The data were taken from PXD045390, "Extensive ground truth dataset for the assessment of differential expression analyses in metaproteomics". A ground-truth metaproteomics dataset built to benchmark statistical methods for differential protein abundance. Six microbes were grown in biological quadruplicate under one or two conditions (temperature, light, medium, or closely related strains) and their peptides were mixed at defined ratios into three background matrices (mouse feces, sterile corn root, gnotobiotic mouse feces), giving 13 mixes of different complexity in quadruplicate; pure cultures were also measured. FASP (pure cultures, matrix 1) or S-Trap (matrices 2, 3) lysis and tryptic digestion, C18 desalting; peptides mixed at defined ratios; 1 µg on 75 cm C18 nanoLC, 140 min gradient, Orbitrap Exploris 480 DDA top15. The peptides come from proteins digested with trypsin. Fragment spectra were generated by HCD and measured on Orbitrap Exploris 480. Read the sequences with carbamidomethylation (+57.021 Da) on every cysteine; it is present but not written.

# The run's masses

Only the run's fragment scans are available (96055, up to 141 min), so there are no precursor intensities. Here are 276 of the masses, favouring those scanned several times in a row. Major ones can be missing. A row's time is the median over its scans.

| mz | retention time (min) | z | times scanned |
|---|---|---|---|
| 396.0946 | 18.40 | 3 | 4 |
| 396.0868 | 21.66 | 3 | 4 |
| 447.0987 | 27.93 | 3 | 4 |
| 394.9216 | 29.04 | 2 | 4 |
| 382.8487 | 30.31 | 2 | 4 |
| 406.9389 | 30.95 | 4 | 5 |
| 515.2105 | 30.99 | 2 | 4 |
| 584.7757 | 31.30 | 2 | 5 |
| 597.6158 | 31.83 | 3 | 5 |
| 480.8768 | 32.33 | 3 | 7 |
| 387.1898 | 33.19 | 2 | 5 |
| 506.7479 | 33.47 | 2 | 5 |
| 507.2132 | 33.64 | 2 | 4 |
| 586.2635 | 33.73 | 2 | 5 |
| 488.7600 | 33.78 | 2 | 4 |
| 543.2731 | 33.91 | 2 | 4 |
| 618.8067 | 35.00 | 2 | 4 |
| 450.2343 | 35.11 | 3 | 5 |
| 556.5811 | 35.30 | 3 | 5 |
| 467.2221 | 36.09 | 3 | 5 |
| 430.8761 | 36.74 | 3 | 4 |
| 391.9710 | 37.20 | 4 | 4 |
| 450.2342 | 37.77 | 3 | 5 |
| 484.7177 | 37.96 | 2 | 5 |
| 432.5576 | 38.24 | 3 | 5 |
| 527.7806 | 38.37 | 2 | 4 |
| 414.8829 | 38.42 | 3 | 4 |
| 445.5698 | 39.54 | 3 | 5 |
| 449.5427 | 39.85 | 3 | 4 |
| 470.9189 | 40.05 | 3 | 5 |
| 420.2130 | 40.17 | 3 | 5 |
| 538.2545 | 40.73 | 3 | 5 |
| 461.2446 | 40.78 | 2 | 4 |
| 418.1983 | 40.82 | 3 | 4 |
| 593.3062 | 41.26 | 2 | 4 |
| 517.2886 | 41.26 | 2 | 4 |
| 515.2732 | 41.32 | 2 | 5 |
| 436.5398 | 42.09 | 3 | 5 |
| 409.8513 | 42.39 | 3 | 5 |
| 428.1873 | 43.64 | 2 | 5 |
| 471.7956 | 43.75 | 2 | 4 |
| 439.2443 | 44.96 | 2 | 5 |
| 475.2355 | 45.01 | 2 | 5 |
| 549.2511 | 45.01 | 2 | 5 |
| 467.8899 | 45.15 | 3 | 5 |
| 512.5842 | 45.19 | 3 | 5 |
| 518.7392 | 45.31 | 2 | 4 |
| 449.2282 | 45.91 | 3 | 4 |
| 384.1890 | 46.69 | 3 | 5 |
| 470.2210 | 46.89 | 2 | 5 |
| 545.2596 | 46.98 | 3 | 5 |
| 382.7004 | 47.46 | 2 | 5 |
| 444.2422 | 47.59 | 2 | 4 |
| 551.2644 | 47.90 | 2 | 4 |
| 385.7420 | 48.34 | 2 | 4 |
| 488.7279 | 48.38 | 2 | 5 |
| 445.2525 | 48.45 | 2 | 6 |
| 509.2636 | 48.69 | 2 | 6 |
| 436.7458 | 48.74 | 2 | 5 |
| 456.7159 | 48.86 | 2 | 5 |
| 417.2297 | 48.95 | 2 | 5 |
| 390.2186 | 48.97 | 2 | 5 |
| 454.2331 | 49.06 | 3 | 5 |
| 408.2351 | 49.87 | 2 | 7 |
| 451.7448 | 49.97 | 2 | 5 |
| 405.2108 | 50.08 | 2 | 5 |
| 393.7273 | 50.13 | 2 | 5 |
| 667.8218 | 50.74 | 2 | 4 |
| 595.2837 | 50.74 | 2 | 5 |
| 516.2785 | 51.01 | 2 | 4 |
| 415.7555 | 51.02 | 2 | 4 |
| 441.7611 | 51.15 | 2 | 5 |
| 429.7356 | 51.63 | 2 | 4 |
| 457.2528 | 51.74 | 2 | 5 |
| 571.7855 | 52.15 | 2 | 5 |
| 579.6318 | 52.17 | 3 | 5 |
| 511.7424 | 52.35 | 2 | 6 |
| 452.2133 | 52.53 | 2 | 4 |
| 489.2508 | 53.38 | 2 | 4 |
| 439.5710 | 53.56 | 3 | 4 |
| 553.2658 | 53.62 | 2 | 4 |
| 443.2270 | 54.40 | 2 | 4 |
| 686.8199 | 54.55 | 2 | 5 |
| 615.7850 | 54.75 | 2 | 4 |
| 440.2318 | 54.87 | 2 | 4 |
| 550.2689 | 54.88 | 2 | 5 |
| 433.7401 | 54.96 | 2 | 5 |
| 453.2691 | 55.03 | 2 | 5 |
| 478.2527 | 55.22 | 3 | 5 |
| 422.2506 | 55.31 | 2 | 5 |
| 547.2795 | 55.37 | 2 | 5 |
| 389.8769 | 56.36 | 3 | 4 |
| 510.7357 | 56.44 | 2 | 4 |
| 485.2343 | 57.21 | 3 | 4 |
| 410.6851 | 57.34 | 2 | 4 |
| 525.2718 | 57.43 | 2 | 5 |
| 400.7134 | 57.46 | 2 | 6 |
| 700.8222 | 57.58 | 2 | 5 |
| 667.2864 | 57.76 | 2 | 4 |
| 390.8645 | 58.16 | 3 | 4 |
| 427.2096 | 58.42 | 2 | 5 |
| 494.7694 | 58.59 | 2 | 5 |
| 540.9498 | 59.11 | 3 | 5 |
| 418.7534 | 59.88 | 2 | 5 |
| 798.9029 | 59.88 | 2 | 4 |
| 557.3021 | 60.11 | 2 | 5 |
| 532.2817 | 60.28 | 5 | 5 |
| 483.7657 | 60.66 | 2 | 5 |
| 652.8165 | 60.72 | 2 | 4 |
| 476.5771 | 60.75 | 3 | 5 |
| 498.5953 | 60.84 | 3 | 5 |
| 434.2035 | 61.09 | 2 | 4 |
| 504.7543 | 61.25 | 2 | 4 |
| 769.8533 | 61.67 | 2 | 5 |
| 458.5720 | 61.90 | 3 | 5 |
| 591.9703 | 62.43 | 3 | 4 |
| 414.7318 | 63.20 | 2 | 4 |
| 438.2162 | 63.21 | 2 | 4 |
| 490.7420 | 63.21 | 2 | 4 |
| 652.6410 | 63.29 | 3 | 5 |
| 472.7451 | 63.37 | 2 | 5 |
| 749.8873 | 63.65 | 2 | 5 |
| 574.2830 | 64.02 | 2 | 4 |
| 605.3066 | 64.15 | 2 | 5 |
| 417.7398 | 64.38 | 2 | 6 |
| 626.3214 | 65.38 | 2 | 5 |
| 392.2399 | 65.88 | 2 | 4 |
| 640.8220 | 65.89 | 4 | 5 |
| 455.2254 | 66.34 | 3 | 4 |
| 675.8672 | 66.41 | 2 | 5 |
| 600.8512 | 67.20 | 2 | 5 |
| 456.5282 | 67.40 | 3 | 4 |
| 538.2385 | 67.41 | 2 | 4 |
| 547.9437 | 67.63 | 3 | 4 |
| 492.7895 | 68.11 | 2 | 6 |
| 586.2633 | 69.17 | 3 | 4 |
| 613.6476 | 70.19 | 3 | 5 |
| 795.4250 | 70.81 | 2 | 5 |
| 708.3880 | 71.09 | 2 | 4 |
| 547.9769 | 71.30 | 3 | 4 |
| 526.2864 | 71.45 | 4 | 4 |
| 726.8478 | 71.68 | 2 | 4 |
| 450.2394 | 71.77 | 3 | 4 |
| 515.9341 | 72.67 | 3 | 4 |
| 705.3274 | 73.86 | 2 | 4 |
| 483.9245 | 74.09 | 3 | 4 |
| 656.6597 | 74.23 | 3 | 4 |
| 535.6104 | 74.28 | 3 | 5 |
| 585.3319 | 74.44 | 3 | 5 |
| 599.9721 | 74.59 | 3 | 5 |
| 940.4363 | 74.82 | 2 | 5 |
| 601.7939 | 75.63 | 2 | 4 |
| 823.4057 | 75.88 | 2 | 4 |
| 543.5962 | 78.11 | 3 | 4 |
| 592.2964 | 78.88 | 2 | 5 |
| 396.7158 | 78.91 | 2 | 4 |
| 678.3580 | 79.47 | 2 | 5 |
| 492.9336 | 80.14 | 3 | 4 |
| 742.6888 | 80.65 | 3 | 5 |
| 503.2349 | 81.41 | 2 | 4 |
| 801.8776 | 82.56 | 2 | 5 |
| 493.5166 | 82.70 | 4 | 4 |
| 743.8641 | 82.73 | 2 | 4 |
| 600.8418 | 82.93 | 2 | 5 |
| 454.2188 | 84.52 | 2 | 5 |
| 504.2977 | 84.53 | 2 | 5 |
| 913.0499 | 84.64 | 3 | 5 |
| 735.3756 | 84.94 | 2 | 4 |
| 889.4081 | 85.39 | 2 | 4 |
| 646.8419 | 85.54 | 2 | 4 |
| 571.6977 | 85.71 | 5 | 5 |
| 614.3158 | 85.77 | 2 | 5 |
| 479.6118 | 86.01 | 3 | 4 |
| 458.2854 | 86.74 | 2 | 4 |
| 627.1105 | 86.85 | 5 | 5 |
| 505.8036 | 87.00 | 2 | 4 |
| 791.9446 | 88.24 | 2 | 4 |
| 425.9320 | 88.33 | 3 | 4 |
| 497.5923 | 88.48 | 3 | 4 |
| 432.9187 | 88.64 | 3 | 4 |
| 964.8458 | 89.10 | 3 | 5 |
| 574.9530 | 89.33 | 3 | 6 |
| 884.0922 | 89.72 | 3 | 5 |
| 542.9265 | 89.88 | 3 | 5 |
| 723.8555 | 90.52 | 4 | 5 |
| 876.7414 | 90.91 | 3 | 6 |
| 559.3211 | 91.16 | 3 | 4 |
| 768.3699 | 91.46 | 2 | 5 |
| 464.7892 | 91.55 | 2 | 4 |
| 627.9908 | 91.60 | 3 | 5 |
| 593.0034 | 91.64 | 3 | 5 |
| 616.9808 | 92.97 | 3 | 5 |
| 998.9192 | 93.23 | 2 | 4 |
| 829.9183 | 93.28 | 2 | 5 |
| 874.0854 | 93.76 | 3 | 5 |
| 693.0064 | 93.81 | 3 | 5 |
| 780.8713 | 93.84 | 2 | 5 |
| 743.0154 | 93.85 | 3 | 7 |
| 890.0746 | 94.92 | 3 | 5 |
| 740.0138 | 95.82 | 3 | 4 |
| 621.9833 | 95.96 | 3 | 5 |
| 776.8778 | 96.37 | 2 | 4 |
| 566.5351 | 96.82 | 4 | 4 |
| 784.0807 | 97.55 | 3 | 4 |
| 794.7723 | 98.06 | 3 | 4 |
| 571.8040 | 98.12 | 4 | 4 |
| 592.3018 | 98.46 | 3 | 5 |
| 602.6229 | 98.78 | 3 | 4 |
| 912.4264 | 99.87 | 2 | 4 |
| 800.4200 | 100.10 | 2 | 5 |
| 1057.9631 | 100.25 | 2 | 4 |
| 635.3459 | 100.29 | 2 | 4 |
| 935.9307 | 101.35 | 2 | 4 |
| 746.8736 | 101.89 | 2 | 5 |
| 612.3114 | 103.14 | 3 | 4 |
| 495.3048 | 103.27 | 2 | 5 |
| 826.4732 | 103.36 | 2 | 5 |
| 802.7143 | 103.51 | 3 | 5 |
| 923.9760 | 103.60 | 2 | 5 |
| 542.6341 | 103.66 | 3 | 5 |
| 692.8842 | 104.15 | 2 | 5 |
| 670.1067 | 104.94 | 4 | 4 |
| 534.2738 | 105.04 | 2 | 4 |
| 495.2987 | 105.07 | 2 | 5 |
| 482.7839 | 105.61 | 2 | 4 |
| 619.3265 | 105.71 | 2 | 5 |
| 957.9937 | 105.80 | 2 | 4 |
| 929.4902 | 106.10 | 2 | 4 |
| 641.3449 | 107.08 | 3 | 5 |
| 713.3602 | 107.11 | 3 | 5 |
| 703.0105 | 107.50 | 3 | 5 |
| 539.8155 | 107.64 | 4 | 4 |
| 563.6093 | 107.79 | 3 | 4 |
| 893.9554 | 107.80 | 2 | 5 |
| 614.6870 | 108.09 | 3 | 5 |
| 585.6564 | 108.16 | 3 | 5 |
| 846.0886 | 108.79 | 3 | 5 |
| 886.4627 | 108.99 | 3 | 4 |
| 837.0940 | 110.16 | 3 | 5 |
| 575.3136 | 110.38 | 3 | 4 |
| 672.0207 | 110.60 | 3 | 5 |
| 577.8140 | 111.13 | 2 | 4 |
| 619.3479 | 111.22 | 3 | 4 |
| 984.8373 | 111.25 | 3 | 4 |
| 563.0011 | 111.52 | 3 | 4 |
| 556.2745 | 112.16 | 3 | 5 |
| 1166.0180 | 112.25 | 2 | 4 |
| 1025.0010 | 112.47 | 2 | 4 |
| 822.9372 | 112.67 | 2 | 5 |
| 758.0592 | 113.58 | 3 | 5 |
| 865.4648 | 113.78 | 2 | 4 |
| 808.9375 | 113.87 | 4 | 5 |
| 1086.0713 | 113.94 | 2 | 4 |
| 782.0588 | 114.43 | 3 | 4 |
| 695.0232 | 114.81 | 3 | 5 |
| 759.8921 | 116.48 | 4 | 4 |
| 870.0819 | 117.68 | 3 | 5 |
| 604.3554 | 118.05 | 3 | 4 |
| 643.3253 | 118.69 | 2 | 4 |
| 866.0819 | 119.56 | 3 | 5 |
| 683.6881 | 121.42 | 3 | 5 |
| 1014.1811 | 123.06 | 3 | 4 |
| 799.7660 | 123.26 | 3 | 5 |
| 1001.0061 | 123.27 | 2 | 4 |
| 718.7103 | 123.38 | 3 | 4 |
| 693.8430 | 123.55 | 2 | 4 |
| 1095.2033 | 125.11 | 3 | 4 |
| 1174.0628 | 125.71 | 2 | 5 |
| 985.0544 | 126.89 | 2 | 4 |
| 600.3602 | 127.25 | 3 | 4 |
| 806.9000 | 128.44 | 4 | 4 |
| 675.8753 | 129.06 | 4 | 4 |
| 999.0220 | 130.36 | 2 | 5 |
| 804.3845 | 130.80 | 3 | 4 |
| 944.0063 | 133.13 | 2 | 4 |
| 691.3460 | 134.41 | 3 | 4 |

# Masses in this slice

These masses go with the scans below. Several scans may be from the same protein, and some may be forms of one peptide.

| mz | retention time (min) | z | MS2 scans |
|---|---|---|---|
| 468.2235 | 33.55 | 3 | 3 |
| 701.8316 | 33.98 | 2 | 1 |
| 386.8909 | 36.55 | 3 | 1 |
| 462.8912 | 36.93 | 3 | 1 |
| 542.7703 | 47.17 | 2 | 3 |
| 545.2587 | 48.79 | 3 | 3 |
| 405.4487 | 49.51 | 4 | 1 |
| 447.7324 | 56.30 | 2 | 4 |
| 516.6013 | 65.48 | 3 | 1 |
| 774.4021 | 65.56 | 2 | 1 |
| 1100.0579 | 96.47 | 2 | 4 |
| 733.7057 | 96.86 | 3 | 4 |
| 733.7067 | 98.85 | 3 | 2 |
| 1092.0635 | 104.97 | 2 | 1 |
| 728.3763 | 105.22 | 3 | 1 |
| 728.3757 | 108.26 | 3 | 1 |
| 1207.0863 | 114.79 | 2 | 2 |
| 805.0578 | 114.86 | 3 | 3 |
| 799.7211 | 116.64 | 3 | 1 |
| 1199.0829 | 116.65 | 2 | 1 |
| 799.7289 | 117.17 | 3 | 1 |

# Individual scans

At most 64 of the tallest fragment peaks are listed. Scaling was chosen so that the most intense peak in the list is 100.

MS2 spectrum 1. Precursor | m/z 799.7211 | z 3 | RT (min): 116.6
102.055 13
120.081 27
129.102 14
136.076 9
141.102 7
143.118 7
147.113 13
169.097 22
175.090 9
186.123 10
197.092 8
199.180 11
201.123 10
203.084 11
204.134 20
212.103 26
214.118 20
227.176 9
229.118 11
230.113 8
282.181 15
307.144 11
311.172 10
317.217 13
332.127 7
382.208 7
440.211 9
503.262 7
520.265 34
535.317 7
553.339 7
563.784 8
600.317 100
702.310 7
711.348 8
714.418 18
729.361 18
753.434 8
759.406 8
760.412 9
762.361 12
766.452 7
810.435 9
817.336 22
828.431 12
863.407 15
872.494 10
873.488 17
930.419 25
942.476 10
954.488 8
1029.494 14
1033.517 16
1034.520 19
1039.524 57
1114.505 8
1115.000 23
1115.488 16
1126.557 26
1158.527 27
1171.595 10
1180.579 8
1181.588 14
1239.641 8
First choice: MAEEAGLDLVEISPNVEPPVCK
Reliability: 0.90
Explained peaks: 600.317 -> y5 | 1039.524 -> y9 | 520.265 -> y9++ | 1158.527 -> b11 | 212.103 -> internal PN | 1126.557 -> y10 | 930.419 -> b9 | 817.336 -> b8 | 214.118 -> internal NV | 729.361 -> y6 | 1033.517 -> y19++ | 1029.494 -> b10 | 129.102 -> y1-H2O | 147.113 -> y1 | 102.055 -> E immonium | 828.431 -> y7 | 307.144 -> y2 | 203.084 -> b2 | 942.476 -> y8 | 186.123 -> internal NV-CO | 311.172 -> internal PNV | 201.123 -> internal IS | 175.090 -> a2 | 440.211 -> internal PNVE | 1239.641 -> y11 | 711.348 -> y6-H2O | 563.784 -> y10++ | 702.310 -> b7 | 503.262 -> y4 | 332.127 -> b3
Apparently also in the isolation window: LDKSPAFILTQFGLTGDNVTEK (3+), giving 229.118 -> b2 | 759.406 -> b7 | 762.361 -> y7 | 863.407 -> y8 | 1180.579 -> y11

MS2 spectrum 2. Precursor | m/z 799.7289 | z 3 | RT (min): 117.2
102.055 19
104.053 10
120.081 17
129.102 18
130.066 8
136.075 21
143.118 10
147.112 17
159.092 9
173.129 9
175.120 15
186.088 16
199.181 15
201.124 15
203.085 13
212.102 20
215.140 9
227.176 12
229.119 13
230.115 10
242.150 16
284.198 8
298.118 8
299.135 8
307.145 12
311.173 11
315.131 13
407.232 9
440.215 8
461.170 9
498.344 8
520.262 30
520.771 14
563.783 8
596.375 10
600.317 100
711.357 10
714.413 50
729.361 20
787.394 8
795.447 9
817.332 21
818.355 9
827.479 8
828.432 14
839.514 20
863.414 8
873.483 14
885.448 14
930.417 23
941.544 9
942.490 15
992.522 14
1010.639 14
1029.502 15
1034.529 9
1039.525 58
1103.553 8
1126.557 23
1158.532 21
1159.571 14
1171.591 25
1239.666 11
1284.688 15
Same precursor as scan 1. The peaks in common include that scan's y5, y6, y7, y8, y9, y9++, y10 and y10++.
First choice: MAEEAGLDLVEISPNVEPPVCK
Reliability: 0.99
Explained peaks: 600.317 -> y5 | 1039.525 -> y9 | 520.262 -> y9++ | 1126.557 -> y10 | 930.417 -> b9 | 1158.532 -> b11 | 817.332 -> b8 | 729.361 -> y6 | 212.102 -> internal PN | 102.055 -> E immonium | 129.102 -> y1-H2O | 147.112 -> y1 | 242.150 -> internal AGL | 201.124 -> internal IS | 1029.502 -> b10 | 942.490 -> y8 | 828.432 -> y7 | 203.085 -> b2 | 229.119 -> internal LD | 307.145 -> y2 | 311.173 -> internal PNV | 711.357 -> y6-H2O | 104.053 -> M immonium | 173.129 -> internal IS-CO | 461.170 -> b4 | 563.783 -> y10++ | 440.215 -> internal PNVE | 299.135 -> internal SPN

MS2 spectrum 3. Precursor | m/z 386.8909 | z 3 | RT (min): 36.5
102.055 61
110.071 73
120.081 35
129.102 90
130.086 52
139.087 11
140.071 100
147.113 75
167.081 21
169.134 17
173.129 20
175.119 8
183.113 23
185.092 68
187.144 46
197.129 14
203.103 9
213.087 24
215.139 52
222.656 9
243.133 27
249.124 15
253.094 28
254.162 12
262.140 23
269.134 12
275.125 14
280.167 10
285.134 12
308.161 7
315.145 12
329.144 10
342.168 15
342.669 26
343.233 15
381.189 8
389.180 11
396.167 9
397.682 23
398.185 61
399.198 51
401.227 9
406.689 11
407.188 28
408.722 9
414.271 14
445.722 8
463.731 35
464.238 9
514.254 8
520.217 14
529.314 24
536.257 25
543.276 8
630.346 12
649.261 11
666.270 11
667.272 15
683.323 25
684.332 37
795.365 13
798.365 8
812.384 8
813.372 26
First choice: RPFKTDAPVK
Reliability: 0.99
Explained peaks: 129.102 -> y1-H2O | 147.113 -> y1 | 130.086 -> y1-NH3 | 120.081 -> F immonium | 343.233 -> y3 | 414.271 -> y4 | 254.162 -> b2 | 630.346 -> y6 | 408.722 -> b7++ | 401.227 -> b3

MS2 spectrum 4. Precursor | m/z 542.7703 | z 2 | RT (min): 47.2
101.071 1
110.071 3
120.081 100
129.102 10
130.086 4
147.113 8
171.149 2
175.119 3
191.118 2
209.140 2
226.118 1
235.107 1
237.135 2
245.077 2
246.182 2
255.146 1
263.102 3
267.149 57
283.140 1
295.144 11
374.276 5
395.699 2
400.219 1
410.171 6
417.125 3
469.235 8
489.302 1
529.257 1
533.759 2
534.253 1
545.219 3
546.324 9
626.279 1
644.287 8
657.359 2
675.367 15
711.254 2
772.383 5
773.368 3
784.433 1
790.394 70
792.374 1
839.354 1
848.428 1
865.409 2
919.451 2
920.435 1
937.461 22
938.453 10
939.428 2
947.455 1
First choice: FFDEGDKVK
Reliability: 0.99
Explained peaks: 120.081 -> F immonium | 790.394 -> y7 | 267.149 -> a2 | 937.461 -> y8 | 675.367 -> y6 | 295.144 -> b2 | 129.102 -> y1-H2O | 546.324 -> y5 | 147.113 -> y1 | 469.235 -> y8++ | 410.171 -> b3 | 374.276 -> y3 | 772.383 -> y7-H2O | 130.086 -> y1-NH3 | 773.368 -> y7-NH3 | 263.102 -> internal FD | 417.125 -> internal DEGD | 246.182 -> y2 | 657.359 -> y6-H2O | 245.077 -> internal DE | 395.699 -> y7++ | 533.759 -> p-H2O++ | 919.451 -> y8-H2O | 534.253 -> p-NH3++ | 920.435 -> y8-NH3 | 400.219 -> internal GDKV | 839.354 -> b7 | 235.107 -> internal FD-CO | 489.302 -> y4

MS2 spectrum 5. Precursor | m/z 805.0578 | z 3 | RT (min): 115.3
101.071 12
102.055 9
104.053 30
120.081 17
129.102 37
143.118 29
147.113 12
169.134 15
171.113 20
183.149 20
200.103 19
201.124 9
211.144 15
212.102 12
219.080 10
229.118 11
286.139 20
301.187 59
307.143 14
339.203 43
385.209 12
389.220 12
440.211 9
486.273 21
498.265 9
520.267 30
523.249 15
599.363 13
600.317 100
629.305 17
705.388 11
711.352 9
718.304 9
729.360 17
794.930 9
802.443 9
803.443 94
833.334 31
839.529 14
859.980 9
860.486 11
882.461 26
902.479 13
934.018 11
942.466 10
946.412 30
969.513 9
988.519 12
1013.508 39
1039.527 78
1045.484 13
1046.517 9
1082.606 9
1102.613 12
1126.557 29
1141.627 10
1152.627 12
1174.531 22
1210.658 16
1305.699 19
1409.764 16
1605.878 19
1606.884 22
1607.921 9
Against scan 2, the neutral mass is about 15.99 Da heavier. Shared peaks include that scan's y1, y2, y5, y6, y9, y9++ and y10. Moved by the same mass: that scan's b8 to 833.334, b9 to 946.412, b10 to 1045.484, b11 to 1174.531.
First choice: M(ox)AEEAGLDLVEISPNVEPPVCK
Reliability: 0.99
Explained peaks: 600.317 -> y5 | 1039.527 -> y9 | 129.102 -> y1-H2O | 833.334 -> b8 | 946.412 -> b9 | 520.267 -> y9++ | 104.053 -> M immonium | 1126.557 -> y10 | 1174.531 -> b11 | 729.360 -> y6 | 307.143 -> y2 | 1045.484 -> b10 | 147.113 -> y1 | 219.080 -> b2 | 942.466 -> y8 | 711.352 -> y6-H2O | 440.211 -> internal PNVE | 102.055 -> E immonium | 718.304 -> b7
Apparently also in the isolation window: AVDVKPGNTMPLQFIPVGSIIHNVEMKPGK (4+), giving 171.113 -> b2 | 286.139 -> b3 | 301.187 -> y3 | 385.209 -> b4 | 902.479 -> y8 | 1013.508 -> b10 | 1409.764 -> y13 | 1605.878 -> y15

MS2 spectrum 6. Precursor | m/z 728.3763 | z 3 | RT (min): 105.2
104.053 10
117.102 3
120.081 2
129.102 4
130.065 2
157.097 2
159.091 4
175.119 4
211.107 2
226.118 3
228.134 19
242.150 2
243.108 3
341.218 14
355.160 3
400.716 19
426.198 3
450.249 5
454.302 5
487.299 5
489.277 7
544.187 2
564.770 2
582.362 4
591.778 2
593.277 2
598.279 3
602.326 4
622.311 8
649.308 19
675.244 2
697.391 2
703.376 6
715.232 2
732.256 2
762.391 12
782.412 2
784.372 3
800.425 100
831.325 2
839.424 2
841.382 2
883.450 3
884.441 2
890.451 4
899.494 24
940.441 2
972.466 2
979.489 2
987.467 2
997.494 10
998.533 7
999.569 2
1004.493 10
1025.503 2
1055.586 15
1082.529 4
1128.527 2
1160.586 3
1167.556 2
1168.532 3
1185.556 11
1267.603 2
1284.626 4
First choice: VQLIGADGENMGVVPTDQALR
Reliability: 0.99
Explained peaks: 800.425 -> y7 | 899.494 -> y8 | 400.716 -> y7++ | 228.134 -> b2 | 1055.586 -> y10 | 341.218 -> b3 | 1185.556 -> b12 | 104.053 -> M immonium | 997.494 -> b10 | 703.376 -> y6 | 454.302 -> b4 | 487.299 -> y4 | 450.249 -> y8++ | 1284.626 -> b13 | 175.119 -> y1 | 129.102 -> internal GV-CO | 582.362 -> b6 | 602.326 -> y5 | 883.450 -> b9 | 1168.532 -> b12-NH3 | 211.107 -> b2-NH3 | 1128.527 -> b11 | 1267.603 -> b13-NH3 | 782.412 -> y7-H2O | 157.097 -> internal GV | 1167.556 -> b12-H2O | 697.391 -> b7 | 979.489 -> b10-H2O
Apparently also in the isolation window: AGIPQEATAWGVNQLCGSGLR (3+), giving 242.150 -> b3 | 489.277 -> y5 | 649.308 -> y6 | 762.391 -> y7 | 839.424 -> b9 | 890.451 -> y8 | 1004.493 -> y9 | 1025.503 -> b10 | 1082.529 -> b11 | 1160.586 -> y11

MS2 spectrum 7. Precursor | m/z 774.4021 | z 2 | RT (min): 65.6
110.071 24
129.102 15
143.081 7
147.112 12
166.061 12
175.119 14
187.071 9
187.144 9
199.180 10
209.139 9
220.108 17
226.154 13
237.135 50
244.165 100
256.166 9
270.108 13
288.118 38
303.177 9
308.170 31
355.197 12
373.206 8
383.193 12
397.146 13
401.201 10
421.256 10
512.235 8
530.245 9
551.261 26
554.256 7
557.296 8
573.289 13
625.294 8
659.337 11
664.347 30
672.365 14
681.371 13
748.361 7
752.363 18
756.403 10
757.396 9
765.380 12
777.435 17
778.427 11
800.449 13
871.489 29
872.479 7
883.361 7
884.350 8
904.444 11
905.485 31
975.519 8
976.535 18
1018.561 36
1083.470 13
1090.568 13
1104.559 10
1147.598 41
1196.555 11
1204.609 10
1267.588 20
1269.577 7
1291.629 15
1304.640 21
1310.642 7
First choice: ADTIEFAKVEAEPK
Reliability: 0.99
Explained peaks: 244.165 -> y2 | 1147.598 -> y10 | 288.118 -> b3 | 1018.561 -> y9 | 871.489 -> y8 | 1304.640 -> b12 | 129.102 -> y1-H2O | 672.365 -> y6 | 270.108 -> b3-H2O | 681.371 -> y12++ | 226.154 -> y2-H2O | 573.289 -> y5 | 800.449 -> y7 | 147.112 -> y1 | 355.197 -> y3-H2O | 383.193 -> b4-H2O | 401.201 -> b4 | 1104.559 -> b10 | 187.071 -> b2 | 530.245 -> b5 | 975.519 -> b9 | 512.235 -> b5-H2O | 373.206 -> y3 | 748.361 -> b7
Apparently also in the isolation window: AALSNNAQIITM(ox)GAR (2+), giving 143.081 -> b2 | 175.119 -> y1 | 256.166 -> b3 | 303.177 -> y3 | 551.261 -> y5 | 664.347 -> y6 | 905.485 -> y8 | 1090.568 -> y10 | 1204.609 -> y11

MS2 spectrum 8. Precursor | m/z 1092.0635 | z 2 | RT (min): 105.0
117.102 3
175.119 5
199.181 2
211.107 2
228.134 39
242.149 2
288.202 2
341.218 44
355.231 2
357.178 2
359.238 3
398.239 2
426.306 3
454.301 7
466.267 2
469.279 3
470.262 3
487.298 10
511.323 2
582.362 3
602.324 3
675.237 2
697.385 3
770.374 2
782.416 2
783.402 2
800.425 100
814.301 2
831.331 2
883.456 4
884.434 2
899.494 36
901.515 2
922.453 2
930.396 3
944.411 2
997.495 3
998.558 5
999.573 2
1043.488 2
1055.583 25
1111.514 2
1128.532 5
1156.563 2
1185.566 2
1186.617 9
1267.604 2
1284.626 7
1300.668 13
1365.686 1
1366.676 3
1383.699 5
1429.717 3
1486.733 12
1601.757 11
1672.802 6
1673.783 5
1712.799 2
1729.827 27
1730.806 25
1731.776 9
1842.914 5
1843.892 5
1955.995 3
The same neutral mass as scan 6, at another charge and at about the same time. Recurring here: that scan's b12, b13, y1, y4, y5, y7, y8 and y10.
First choice: VQLIGADGENMGVVPTDQALR
Reliability: 0.99
Explained peaks: 800.425 -> y7 | 341.218 -> b3 | 228.134 -> b2 | 899.494 -> y8 | 1729.827 -> y17 | 1055.583 -> y10 | 1300.668 -> y12 | 1486.733 -> y14 | 1601.757 -> y15 | 487.298 -> y4 | 1186.617 -> y11 | 454.301 -> b4 | 1284.626 -> b13 | 1672.802 -> y16 | 998.558 -> y9 | 175.119 -> y1 | 1128.532 -> b11 | 1383.699 -> b14 | 1842.914 -> y18 | 883.456 -> b9 | 426.306 -> a4 | 697.385 -> b7 | 359.238 -> y3 | 602.324 -> y5 | 582.362 -> b6 | 1429.717 -> y13 | 997.495 -> b10 | 1366.676 -> b14-NH3 | 1955.995 -> y19 | 242.149 -> internal QL | 211.107 -> b2-NH3 | 1267.604 -> b13-NH3 | 355.231 -> internal QLI | 783.402 -> y7-NH3 | 782.416 -> y7-H2O | 288.202 -> y2 | 511.323 -> b5 | 1712.799 -> y17-NH3 | 357.178 -> internal IGAD | 1185.566 -> b12 | 1111.514 -> b11-NH3 | 1365.686 -> b14-H2O

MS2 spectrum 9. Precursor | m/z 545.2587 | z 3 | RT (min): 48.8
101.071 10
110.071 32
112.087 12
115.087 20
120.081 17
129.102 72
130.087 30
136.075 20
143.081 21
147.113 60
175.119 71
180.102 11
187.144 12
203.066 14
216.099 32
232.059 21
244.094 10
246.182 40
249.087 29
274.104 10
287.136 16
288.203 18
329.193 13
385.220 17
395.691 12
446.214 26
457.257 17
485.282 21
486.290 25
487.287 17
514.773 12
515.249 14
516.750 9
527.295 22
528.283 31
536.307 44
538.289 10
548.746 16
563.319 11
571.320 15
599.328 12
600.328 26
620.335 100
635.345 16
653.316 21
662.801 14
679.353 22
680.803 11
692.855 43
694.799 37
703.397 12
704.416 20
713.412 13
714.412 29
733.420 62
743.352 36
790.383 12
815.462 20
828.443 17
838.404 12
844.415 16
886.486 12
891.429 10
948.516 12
First choice: M(ox)RPNIDTHDYEVK
Reliability: 0.99
Explained peaks: 129.102 -> y1-H2O | 147.113 -> y1 | 246.182 -> y2 | 694.799 -> b11++ | 743.352 -> b6 | 110.071 -> H immonium | 130.087 -> y1-NH3 | 446.214 -> y7++ | 679.353 -> b6-CH4SO | 653.316 -> y5 | 136.075 -> Y immonium | 548.746 -> b9++ | 395.691 -> y6++ | 790.383 -> y6 | 112.087 -> R-NH3 immonium | 891.429 -> y7 | 538.289 -> y4
Apparently also in the isolation window: AASQLGSISTR (2+), giving 143.081 -> b2 | 175.119 -> y1 | 528.283 -> b6 | 563.319 -> y5 | 620.335 -> y6 | 733.420 -> y7 | 948.516 -> y9

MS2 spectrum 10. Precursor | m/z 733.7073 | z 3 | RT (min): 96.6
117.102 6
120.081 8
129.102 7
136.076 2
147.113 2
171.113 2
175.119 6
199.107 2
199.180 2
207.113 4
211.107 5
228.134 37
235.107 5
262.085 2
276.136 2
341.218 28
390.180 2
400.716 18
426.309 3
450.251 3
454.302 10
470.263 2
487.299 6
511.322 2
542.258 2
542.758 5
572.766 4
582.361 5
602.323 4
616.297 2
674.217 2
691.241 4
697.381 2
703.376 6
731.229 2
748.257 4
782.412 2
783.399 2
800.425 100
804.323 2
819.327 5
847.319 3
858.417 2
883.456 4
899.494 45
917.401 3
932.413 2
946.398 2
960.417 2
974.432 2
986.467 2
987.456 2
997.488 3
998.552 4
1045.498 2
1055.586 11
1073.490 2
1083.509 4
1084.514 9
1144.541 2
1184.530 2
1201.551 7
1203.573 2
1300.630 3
Compared with scan 8, this peptide measures about 15.99 Da heavier. Shared peaks include that scan's b10, y1, y4, y5, y7, y8, y9 and y10. Moved by the same mass: that scan's b11 to 1144.541, b12 to 1201.551, b13 to 1300.630.
First choice: VQLIGADGENM(ox)GVVPTDQALR
Reliability: 0.99
Explained peaks: 800.425 -> y7 | 899.494 -> y8 | 228.134 -> b2 | 341.218 -> b3 | 400.716 -> y7++ | 1055.586 -> y10 | 454.302 -> b4 | 1201.551 -> b12 | 487.299 -> y4 | 703.376 -> y6 | 175.119 -> y1 | 211.107 -> b2-NH3 | 582.361 -> b6 | 883.456 -> b9 | 998.552 -> y9 | 602.323 -> y5 | 997.488 -> b10 | 426.309 -> a4 | 450.251 -> y8++ | 1300.630 -> b13 | 262.085 -> internal NM(ox) | 697.381 -> b7 | 783.399 -> y7-NH3 | 782.412 -> y7-H2O | 1184.530 -> b12-NH3 | 171.113 -> internal IG | 199.107 -> internal PT | 1144.541 -> b11 | 511.322 -> b5

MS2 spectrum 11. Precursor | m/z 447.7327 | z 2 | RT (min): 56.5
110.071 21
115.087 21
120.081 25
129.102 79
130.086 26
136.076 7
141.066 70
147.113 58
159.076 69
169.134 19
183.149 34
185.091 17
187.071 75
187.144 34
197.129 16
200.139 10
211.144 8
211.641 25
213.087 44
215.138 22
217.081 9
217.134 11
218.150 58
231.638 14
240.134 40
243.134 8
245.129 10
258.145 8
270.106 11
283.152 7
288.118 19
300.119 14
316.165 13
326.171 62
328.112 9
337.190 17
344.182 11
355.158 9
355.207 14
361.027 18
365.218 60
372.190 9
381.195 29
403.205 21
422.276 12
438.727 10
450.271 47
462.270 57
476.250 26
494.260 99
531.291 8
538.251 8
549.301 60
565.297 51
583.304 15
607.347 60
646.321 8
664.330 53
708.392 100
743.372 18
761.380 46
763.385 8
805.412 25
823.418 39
Against scan 7, this peptide measures about 653.34 Da lighter. Shared peaks include scan 7's b2, b3 and y1. Shifted by that mass: that scan's y8 to 218.150 (y2 here), y9 to 365.218 (y3 here), y10 to 494.260 (y4 here).
First choice: ADTIEFAK
Reliability: 0.99
Explained peaks: 708.392 -> y6 | 494.260 -> y4 | 129.102 -> y1-H2O | 187.071 -> b2 | 159.076 -> a2 | 326.171 -> internal TIE-H2O | 607.347 -> y5 | 365.218 -> y3 | 218.150 -> y2 | 147.113 -> y1 | 823.418 -> y7 | 187.144 -> internal TI-CO | 476.250 -> y4-H2O | 130.086 -> y1-NH3 | 805.412 -> y7-H2O | 120.081 -> F immonium | 215.138 -> internal TI | 403.205 -> y7-H2O++ | 288.118 -> b3 | 197.129 -> internal TI-H2O | 270.106 -> b3-H2O | 344.182 -> internal TIE | 438.727 -> p-H2O++ | 200.139 -> y2-H2O | 217.081 -> internal DT | 243.134 -> internal IE
Apparently also in the isolation window: EKPIDPDSPFAK (3+), giving 258.145 -> b2 | 462.270 -> y4 | 549.301 -> y5 | 583.304 -> b5 | 664.330 -> y6 | 761.380 -> y7

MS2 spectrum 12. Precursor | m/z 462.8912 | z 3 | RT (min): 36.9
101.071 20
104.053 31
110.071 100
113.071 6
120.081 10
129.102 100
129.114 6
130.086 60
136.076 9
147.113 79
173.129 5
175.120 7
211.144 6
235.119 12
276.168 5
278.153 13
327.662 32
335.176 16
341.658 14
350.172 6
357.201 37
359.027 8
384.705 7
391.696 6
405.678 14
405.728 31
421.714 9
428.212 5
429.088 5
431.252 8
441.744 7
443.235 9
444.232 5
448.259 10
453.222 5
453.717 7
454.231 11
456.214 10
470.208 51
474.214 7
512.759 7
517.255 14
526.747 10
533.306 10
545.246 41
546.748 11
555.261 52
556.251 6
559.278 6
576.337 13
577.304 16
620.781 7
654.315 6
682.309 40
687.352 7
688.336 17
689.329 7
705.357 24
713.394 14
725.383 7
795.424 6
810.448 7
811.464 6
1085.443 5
First choice: GREMAHQELGMK
Reliability: 0.99
Explained peaks: 129.102 -> y1-H2O | 110.071 -> H immonium | 147.113 -> y1 | 130.086 -> y1-NH3 | 555.261 -> b10++ | 470.208 -> b8++ | 545.246 -> b5 | 682.309 -> b6 | 104.053 -> M immonium | 705.357 -> y6 | 101.071 -> Q immonium | 688.336 -> y6-NH3 | 577.304 -> y5 | 335.176 -> y3 | 517.255 -> a5 | 341.658 -> b6++ | 278.153 -> y2 | 546.748 -> b10-NH3++ | 448.259 -> y4 | 526.747 -> b9++ | 421.714 -> y7++ | 687.352 -> y6-H2O | 620.781 -> b11++ | 474.214 -> b4 | 654.315 -> a6 | 129.114 -> R immonium | 428.212 -> internal QELG

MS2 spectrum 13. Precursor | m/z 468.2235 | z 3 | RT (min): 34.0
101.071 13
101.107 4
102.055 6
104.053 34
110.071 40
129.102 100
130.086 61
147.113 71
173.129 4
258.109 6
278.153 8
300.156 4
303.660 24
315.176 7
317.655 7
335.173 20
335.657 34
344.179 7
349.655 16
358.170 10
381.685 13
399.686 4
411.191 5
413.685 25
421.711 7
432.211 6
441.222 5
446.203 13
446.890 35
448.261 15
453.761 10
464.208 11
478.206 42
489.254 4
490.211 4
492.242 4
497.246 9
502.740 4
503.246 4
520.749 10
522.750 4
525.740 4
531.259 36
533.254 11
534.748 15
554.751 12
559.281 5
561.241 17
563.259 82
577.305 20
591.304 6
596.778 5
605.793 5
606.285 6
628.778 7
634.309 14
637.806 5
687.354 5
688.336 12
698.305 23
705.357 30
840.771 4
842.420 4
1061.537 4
Against scan 12, the neutral mass is about 16.00 Da heavier. The peaks in common include scan 12's y1, y2, y3, y4, y5, y6 and y7++. Moved by the same mass, divided by the ion's charge: that scan's b4 to 490.211, b5 to 561.241, b6 to 698.305, b6++ to 349.655, b8++ to 478.206.
First choice: GREM(ox)AHQELGMK
Reliability: 0.99
Explained peaks: 129.102 -> y1-H2O | 563.259 -> b10++ | 147.113 -> y1 | 130.086 -> y1-NH3 | 478.206 -> b8++ | 110.071 -> H immonium | 446.890 -> p-CH4SO+++ | 104.053 -> M immonium | 705.357 -> y6 | 413.685 -> b7++ | 698.305 -> b6 | 335.173 -> y3 | 577.305 -> y5 | 561.241 -> b5 | 349.655 -> b6++ | 534.748 -> b9++ | 448.261 -> y4 | 634.309 -> b6-CH4SO | 101.071 -> Q immonium | 688.336 -> y6-NH3 | 554.751 -> b10-NH3++ | 533.254 -> a5 | 497.246 -> b5-CH4SO | 278.153 -> y2 | 421.711 -> y7++ | 628.778 -> b11++ | 315.176 -> a3 | 344.179 -> y6-H2O++ | 102.055 -> E immonium | 258.109 -> internal QE | 687.354 -> y6-H2O | 525.740 -> b9-H2O++ | 300.156 -> internal ELG | 490.211 -> b4 | 842.420 -> y7 | 101.107 -> K immonium

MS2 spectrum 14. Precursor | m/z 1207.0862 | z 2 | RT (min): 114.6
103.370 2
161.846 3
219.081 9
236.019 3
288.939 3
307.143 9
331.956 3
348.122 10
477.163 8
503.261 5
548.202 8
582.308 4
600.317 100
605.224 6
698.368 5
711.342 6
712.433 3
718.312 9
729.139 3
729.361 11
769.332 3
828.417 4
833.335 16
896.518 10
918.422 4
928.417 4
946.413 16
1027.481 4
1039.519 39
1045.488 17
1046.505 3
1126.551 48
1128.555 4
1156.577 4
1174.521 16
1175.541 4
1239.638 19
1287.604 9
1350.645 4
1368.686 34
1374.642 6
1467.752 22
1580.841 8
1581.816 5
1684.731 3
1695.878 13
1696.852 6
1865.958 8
Same neutral mass as scan 5, in a different charge state. Shared peaks include that scan's b9, b10, b11, y2, y5, y6, y9 and y10.
First choice: M(ox)AEEAGLDLVEISPNVEPPVCK
Reliability: 0.99
Explained peaks: 600.317 -> y5 | 1126.551 -> y10 | 1039.519 -> y9 | 1368.686 -> y12 | 1467.752 -> y13 | 1239.638 -> y11 | 1045.488 -> b10 | 1174.521 -> b11 | 833.335 -> b8 | 946.413 -> b9 | 1695.878 -> y15 | 729.361 -> y6 | 348.122 -> b3 | 307.143 -> y2 | 1287.604 -> b12 | 718.312 -> b7 | 219.081 -> b2 | 477.163 -> b4 | 1865.958 -> y17 | 1580.841 -> y14 | 548.202 -> b5 | 711.342 -> y6-H2O | 605.224 -> b6 | 1374.642 -> b13 | 503.261 -> y4 | 928.417 -> b9-H2O | 1027.481 -> b10-H2O | 828.417 -> y7 | 918.422 -> a9 | 769.332 -> b8-CH4SO

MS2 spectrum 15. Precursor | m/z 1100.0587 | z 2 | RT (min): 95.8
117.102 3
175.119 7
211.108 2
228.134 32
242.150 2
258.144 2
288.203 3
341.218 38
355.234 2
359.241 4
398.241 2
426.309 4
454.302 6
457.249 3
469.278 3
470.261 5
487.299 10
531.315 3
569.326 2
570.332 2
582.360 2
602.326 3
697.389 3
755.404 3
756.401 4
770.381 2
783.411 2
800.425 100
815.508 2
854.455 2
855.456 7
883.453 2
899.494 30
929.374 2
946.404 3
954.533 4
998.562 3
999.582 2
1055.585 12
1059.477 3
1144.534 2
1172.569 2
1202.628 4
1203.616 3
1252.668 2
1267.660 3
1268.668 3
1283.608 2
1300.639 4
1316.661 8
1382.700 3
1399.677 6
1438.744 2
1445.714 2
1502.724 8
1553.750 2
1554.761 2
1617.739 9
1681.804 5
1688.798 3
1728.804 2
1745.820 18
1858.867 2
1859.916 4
The same neutral mass as scan 10, at another charge. Recurring here: scan 10's b11, y1, y4, y5, y7, y8, y9 and y10.
First choice: VQLIGADGENM(ox)GVVPTDQALR
Reliability: 0.99
Explained peaks: 800.425 -> y7 | 341.218 -> b3 | 228.134 -> b2 | 899.494 -> y8 | 1745.820 -> y17 | 1055.585 -> y10 | 487.299 -> y4 | 1617.739 -> y15 | 1502.724 -> y14 | 1316.661 -> y12 | 855.456 -> a9 | 175.119 -> y1 | 454.302 -> b4 | 1399.677 -> b14 | 1681.804 -> y17-CH4SO | 1202.628 -> y11 | 426.309 -> a4 | 359.241 -> y3 | 1688.798 -> y16 | 697.389 -> b7 | 602.326 -> y5 | 288.203 -> y2 | 998.562 -> y9 | 1144.534 -> b11 | 242.150 -> internal QL | 582.360 -> b6 | 883.453 -> b9 | 355.234 -> internal QLI | 1445.714 -> y13 | 1252.668 -> y12-CH4SO | 211.108 -> b2-NH3 | 1554.761 -> y15-CH4SO isotope | 1553.750 -> y15-CH4SO

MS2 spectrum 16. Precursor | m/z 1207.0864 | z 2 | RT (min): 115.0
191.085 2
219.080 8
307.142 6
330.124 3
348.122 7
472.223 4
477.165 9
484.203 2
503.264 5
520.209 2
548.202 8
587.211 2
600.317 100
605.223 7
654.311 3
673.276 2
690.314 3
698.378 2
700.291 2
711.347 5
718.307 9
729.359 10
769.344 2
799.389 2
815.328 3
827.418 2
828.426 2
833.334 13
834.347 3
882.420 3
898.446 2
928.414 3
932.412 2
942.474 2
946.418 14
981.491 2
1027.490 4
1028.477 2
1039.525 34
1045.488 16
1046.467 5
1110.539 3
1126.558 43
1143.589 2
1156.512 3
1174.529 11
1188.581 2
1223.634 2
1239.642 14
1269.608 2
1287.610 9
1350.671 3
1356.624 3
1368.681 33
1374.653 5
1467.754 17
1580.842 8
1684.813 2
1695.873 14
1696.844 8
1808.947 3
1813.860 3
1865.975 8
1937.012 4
The same precursor as scan 14 and at about the same time. Recurring here: that scan's y9, y10, y11, y12, y13, y14, y15 and y17.
First choice: M(ox)AEEAGLDLVEISPNVEPPVCK
Reliability: 0.99
Explained peaks: 600.317 -> y5 | 1126.558 -> y10 | 1039.525 -> y9 | 1368.681 -> y12 | 1467.754 -> y13 | 1045.488 -> b10 | 1695.873 -> y15 | 1239.642 -> y11 | 946.418 -> b9 | 833.334 -> b8 | 1174.529 -> b11 | 729.359 -> y6 | 1287.610 -> b12 | 477.165 -> b4 | 718.307 -> b7 | 548.202 -> b5 | 1865.975 -> y17 | 219.080 -> b2 | 1580.842 -> y14 | 348.122 -> b3 | 605.223 -> b6 | 307.142 -> y2 | 1374.653 -> b13 | 503.264 -> y4 | 711.347 -> y6-H2O | 1937.012 -> y18 | 690.314 -> a7 | 928.414 -> b9-H2O | 654.311 -> b7-CH4SO | 882.420 -> b9-CH4SO | 1813.860 -> b17 | 1356.624 -> b13-H2O | 815.328 -> b8-H2O | 1350.671 -> y12-H2O | 1110.539 -> b11-CH4SO | 1808.947 -> y16 | 1156.512 -> b11-H2O | 700.291 -> b7-H2O | 942.474 -> y8 | 191.085 -> a2 | 981.491 -> b10-CH4SO | 828.426 -> y7 | 520.209 -> a5 | 484.203 -> b5-CH4SO | 587.211 -> b6-H2O | 1269.608 -> b12-H2O | 1684.813 -> b16

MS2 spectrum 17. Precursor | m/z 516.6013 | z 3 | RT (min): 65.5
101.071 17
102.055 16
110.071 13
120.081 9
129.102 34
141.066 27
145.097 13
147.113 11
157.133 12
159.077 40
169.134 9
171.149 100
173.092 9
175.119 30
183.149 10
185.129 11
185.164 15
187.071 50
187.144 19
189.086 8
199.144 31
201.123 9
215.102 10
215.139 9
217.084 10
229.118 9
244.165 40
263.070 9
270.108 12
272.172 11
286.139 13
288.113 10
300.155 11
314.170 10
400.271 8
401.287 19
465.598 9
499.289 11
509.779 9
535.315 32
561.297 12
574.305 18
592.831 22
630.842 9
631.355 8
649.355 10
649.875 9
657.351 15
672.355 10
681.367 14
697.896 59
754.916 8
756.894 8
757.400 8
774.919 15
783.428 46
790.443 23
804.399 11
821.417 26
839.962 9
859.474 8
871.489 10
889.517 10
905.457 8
The same neutral mass as scan 7, in a different charge state and at about the same time. Shared peaks include that scan's b2, b3, y1, y2, y6, y8 and y12++.
First choice: ADTIEFAKVEAEPK
Reliability: 0.99
Explained peaks: 187.071 -> b2 | 783.428 -> y7-NH3 | 159.077 -> a2 | 244.165 -> y2 | 129.102 -> y1-H2O | 574.305 -> y10++ | 102.055 -> E immonium | 681.367 -> y12++ | 270.108 -> b3-H2O | 300.155 -> internal VEA | 147.113 -> y1 | 288.113 -> b3 | 871.489 -> y8 | 672.355 -> y6 | 509.779 -> y9++ | 120.081 -> F immonium | 630.842 -> y11++

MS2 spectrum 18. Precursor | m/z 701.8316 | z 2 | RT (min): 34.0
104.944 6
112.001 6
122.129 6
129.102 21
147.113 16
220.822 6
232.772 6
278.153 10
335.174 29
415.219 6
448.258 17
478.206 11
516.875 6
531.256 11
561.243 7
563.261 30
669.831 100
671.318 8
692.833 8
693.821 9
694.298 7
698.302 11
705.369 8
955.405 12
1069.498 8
Same neutral mass as scan 13, in a different charge state and at about the same time. The peaks in common include scan 13's b5, b6, b8++, b10++, y1, y2, y3 and y4.
First choice: GREM(ox)AHQELGMK
Reliability: 0.99
Explained peaks: 669.831 -> p-CH4SO++ | 563.261 -> b10++ | 335.174 -> y3 | 129.102 -> y1-H2O | 448.258 -> y4 | 147.113 -> y1 | 955.405 -> b8 | 478.206 -> b8++ | 698.302 -> b6 | 278.153 -> y2 | 561.243 -> b5

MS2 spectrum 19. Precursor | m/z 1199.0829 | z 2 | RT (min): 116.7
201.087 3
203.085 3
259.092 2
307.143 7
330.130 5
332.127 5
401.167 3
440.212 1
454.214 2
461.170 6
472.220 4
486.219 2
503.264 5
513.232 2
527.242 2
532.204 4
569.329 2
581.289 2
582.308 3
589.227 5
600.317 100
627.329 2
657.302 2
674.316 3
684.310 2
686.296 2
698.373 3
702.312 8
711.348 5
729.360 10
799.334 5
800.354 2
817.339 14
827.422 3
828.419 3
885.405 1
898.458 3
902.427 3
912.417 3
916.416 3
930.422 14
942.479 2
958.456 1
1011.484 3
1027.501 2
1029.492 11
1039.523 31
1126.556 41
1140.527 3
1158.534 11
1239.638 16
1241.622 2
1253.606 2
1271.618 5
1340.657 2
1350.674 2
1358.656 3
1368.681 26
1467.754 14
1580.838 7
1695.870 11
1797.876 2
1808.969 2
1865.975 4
Same neutral mass as scan 1, in a different charge state and at about the same time. The peaks in common include that scan's y2, y4, y5, y6, y8, y9, y10 and y11.
First choice: MAEEAGLDLVEISPNVEPPVCK
Reliability: 0.99
Explained peaks: 600.317 -> y5 | 1126.556 -> y10 | 1039.523 -> y9 | 1368.681 -> y12 | 1239.638 -> y11 | 817.339 -> b8 | 1467.754 -> y13 | 930.422 -> b9 | 1029.492 -> b10 | 1695.870 -> y15 | 1158.534 -> b11 | 729.360 -> y6 | 702.312 -> b7 | 307.143 -> y2 | 1580.838 -> y14 | 461.170 -> b4 | 711.348 -> y6-H2O | 589.227 -> b6 | 1271.618 -> b12 | 332.127 -> b3 | 330.130 -> internal AEE | 503.264 -> y4 | 799.334 -> b8-H2O | 532.204 -> b5 | 1865.975 -> y17 | 674.316 -> a7 | 1358.656 -> b13 | 912.417 -> b9-H2O | 1140.527 -> b11-H2O | 203.085 -> b2 | 401.167 -> internal AEEA | 1011.484 -> b10-H2O | 902.427 -> a9 | 201.087 -> internal AE | 1350.674 -> y12-H2O | 454.214 -> internal PPVC | 942.479 -> y8 | 259.092 -> internal EE | 1253.606 -> b12-H2O | 440.212 -> internal PNVE

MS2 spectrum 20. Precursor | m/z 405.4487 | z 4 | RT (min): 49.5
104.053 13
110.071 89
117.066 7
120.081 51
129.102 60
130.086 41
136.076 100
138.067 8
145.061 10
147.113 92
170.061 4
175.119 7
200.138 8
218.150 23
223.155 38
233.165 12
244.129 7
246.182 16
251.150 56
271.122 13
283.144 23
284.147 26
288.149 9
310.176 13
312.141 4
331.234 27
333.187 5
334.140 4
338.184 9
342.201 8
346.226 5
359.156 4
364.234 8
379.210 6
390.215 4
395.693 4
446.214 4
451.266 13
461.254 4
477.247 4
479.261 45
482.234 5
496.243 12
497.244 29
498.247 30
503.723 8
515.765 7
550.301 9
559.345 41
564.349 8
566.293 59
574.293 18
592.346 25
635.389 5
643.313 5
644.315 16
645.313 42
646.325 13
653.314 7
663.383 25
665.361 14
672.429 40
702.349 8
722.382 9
First choice: MRPNIDTHDYEVK selected as M+1
Reliability: 0.99
Explained peaks: 136.076 -> Y immonium | 147.113 -> y1 | 110.071 -> H immonium | 129.102 -> y1-H2O | 130.086 -> y1-NH3 | 246.182 -> y2 | 271.122 -> b2-NH3 | 104.053 -> M immonium | 496.243 -> y12+++ | 288.149 -> b2 | 503.723 -> y8++ | 653.314 -> y5 | 446.214 -> y7++ | 395.693 -> y6++

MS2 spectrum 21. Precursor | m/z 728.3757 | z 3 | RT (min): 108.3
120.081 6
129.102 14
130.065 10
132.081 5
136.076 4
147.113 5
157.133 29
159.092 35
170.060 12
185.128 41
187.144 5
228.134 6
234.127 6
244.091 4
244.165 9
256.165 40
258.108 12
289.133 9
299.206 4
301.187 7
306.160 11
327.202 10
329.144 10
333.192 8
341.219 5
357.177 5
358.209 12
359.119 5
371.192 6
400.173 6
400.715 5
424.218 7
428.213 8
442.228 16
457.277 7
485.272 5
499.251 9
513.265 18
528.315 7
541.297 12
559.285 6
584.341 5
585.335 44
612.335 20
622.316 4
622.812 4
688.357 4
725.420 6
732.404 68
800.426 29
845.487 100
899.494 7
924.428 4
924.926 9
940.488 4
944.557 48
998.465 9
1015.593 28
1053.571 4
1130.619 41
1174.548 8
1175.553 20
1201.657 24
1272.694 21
Same precursor as scan 6, but 3 min later. Shared peaks include scan 6's b2, b3, y7, y7++ and y8.
First choice: VQLIGADGENMGVVPTDQALR
Reliability: 0.60
Explained peaks: 800.426 -> y7 | 899.494 -> y8 | 228.134 -> b2 | 400.715 -> y7++ | 341.219 -> b3
Apparently also in the isolation window: ALAADAVLFGAVGGPK (2+), giving 147.113 -> y1 | 185.128 -> b2 | 244.165 -> y2 | 256.165 -> b3 | 301.187 -> y3 | 327.202 -> b4 | 358.209 -> y4 | 442.228 -> b5 | 457.277 -> y5 | 513.265 -> b6 | 528.315 -> y6 | 585.335 -> y7 | 612.335 -> b7 | 725.420 -> b8 | 732.404 -> y8 | 845.487 -> y9 | 944.557 -> y10 | 1015.593 -> y11 | 1130.619 -> y12 | 1201.657 -> y13 | 1272.694 -> y14

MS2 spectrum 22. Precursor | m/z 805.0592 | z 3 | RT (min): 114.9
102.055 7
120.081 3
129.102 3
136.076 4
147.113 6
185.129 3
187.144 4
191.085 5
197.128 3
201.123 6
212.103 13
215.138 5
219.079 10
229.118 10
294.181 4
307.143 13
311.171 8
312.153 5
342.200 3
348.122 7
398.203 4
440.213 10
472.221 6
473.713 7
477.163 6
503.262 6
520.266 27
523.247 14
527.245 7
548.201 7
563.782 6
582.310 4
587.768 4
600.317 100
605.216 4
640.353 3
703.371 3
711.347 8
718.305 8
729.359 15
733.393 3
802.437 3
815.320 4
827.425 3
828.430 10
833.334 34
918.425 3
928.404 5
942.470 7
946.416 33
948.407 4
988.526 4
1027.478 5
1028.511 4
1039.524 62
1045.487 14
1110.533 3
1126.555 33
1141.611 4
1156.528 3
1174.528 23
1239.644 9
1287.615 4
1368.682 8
Same neutral mass as scan 14, in a different charge state and at about the same time. Shared peaks include that scan's y4, y5, y6, y7, y9, y10, y11 and y12.
First choice: M(ox)AEEAGLDLVEISPNVEPPVCK
Reliability: 0.99
Explained peaks: 600.317 -> y5 | 1039.524 -> y9 | 833.334 -> b8 | 1126.555 -> y10 | 946.416 -> b9 | 520.266 -> y9++ | 1174.528 -> b11 | 729.359 -> y6 | 1045.487 -> b10 | 212.103 -> internal PN | 307.143 -> y2 | 229.118 -> internal LD | 440.213 -> internal PNVE | 828.430 -> y7 | 219.079 -> b2 | 1239.644 -> y11 | 718.305 -> b7 | 1368.682 -> y12 | 711.347 -> y6-H2O | 311.171 -> internal PNV | 102.055 -> E immonium | 942.470 -> y8 | 548.201 -> b5 | 348.122 -> b3 | 477.163 -> b4 | 201.123 -> internal IS | 503.262 -> y4 | 147.113 -> y1 | 563.782 -> y10++ | 928.404 -> b9-H2O | 191.085 -> a2 | 1027.478 -> b10-H2O | 398.203 -> internal SPNV | 1287.615 -> b12 | 815.320 -> b8-H2O | 294.181 -> internal PPV | 1156.528 -> b11-H2O | 1110.533 -> b11-CH4SO | 129.102 -> y1-H2O | 197.128 -> internal PV | 342.200 -> internal LDL | 918.425 -> a9

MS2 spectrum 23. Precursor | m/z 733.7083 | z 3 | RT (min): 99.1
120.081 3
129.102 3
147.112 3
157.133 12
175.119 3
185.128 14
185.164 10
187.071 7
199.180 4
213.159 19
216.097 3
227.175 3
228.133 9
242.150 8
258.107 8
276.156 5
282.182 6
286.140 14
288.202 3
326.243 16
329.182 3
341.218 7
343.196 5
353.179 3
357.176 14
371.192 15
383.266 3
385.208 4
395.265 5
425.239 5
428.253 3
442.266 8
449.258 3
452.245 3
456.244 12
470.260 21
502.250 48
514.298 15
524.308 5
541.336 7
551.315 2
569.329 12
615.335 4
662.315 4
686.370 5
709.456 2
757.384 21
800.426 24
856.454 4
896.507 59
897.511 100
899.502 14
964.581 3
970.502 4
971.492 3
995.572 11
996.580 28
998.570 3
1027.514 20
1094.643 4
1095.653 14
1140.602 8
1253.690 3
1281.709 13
The same neutral mass as scan 15, in a different charge state, but 3 min later. Shared peaks include scan 15's b2, b3, y1, y2, y7, y8 and y9.
First choice: VQLIGADGENM(ox)GVVPTDQALR
Reliability: 0.90
Explained peaks: 800.426 -> y7 | 899.502 -> y8 | 228.133 -> b2 | 341.218 -> b3 | 175.119 -> y1 | 288.202 -> y2 | 998.570 -> y9
Apparently also in the isolation window: LAGEVVPIAIPEEK (2+), giving 147.112 -> y1 | 185.128 -> b2 | 242.150 -> b3 | 276.156 -> y2 | 371.192 -> b4 | 470.260 -> b5 | 502.250 -> y4 | 569.329 -> b6 | 615.335 -> y5 | 686.370 -> y6 | 896.507 -> y8 | 995.572 -> y9 | 1094.643 -> y10

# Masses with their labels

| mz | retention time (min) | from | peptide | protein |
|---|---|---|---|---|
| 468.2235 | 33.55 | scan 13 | GREM(ox)AHQELGMK | infC |
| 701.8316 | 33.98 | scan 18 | GREM(ox)AHQELGMK | infC |
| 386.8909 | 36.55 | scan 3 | RPFKTDAPVK | infC |
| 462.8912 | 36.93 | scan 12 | GREMAHQELGMK | infC |
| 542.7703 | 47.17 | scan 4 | FFDEGDKVK | infC |
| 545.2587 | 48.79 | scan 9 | M(ox)RPNIDTHDYEVK | infC |
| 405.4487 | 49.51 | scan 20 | MRPNIDTHDYEVK selected as M+1 | infC |
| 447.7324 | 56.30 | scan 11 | ADTIEFAK | a variant or close relative of infC |
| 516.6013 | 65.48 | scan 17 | ADTIEFAKVEAEPK | a variant or close relative of infC |
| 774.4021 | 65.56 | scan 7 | ADTIEFAKVEAEPK | a variant or close relative of infC |
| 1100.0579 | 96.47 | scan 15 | VQLIGADGENM(ox)GVVPTDQALR | infC |
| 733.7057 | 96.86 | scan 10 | VQLIGADGENM(ox)GVVPTDQALR | infC |
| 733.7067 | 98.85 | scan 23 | VQLIGADGENM(ox)GVVPTDQALR | infC |
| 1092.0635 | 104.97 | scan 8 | VQLIGADGENMGVVPTDQALR | infC |
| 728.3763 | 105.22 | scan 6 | VQLIGADGENMGVVPTDQALR | infC |
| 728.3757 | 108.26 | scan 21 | VQLIGADGENMGVVPTDQALR (uncertain) | infC, if the peptide is right |
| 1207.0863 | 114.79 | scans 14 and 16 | M(ox)AEEAGLDLVEISPNVEPPVCK | infC |
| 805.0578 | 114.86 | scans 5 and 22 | M(ox)AEEAGLDLVEISPNVEPPVCK | infC |
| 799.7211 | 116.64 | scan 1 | MAEEAGLDLVEISPNVEPPVCK | infC |
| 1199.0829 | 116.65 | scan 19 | MAEEAGLDLVEISPNVEPPVCK | infC |
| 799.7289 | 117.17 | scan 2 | MAEEAGLDLVEISPNVEPPVCK | infC |

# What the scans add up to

- Scans 1, 2, 3, 4, 5, 6, 7, 8, 9, 10, 11, 12, 13, 14, 15, 16, 17, 18, 19, 20, 22 and 23: 8 peptides of Translation initiation factor IF-3 (infC, B5ZXR7, Rhizobium leguminosarum) or of its close relatives. Scan 21 may belong here too.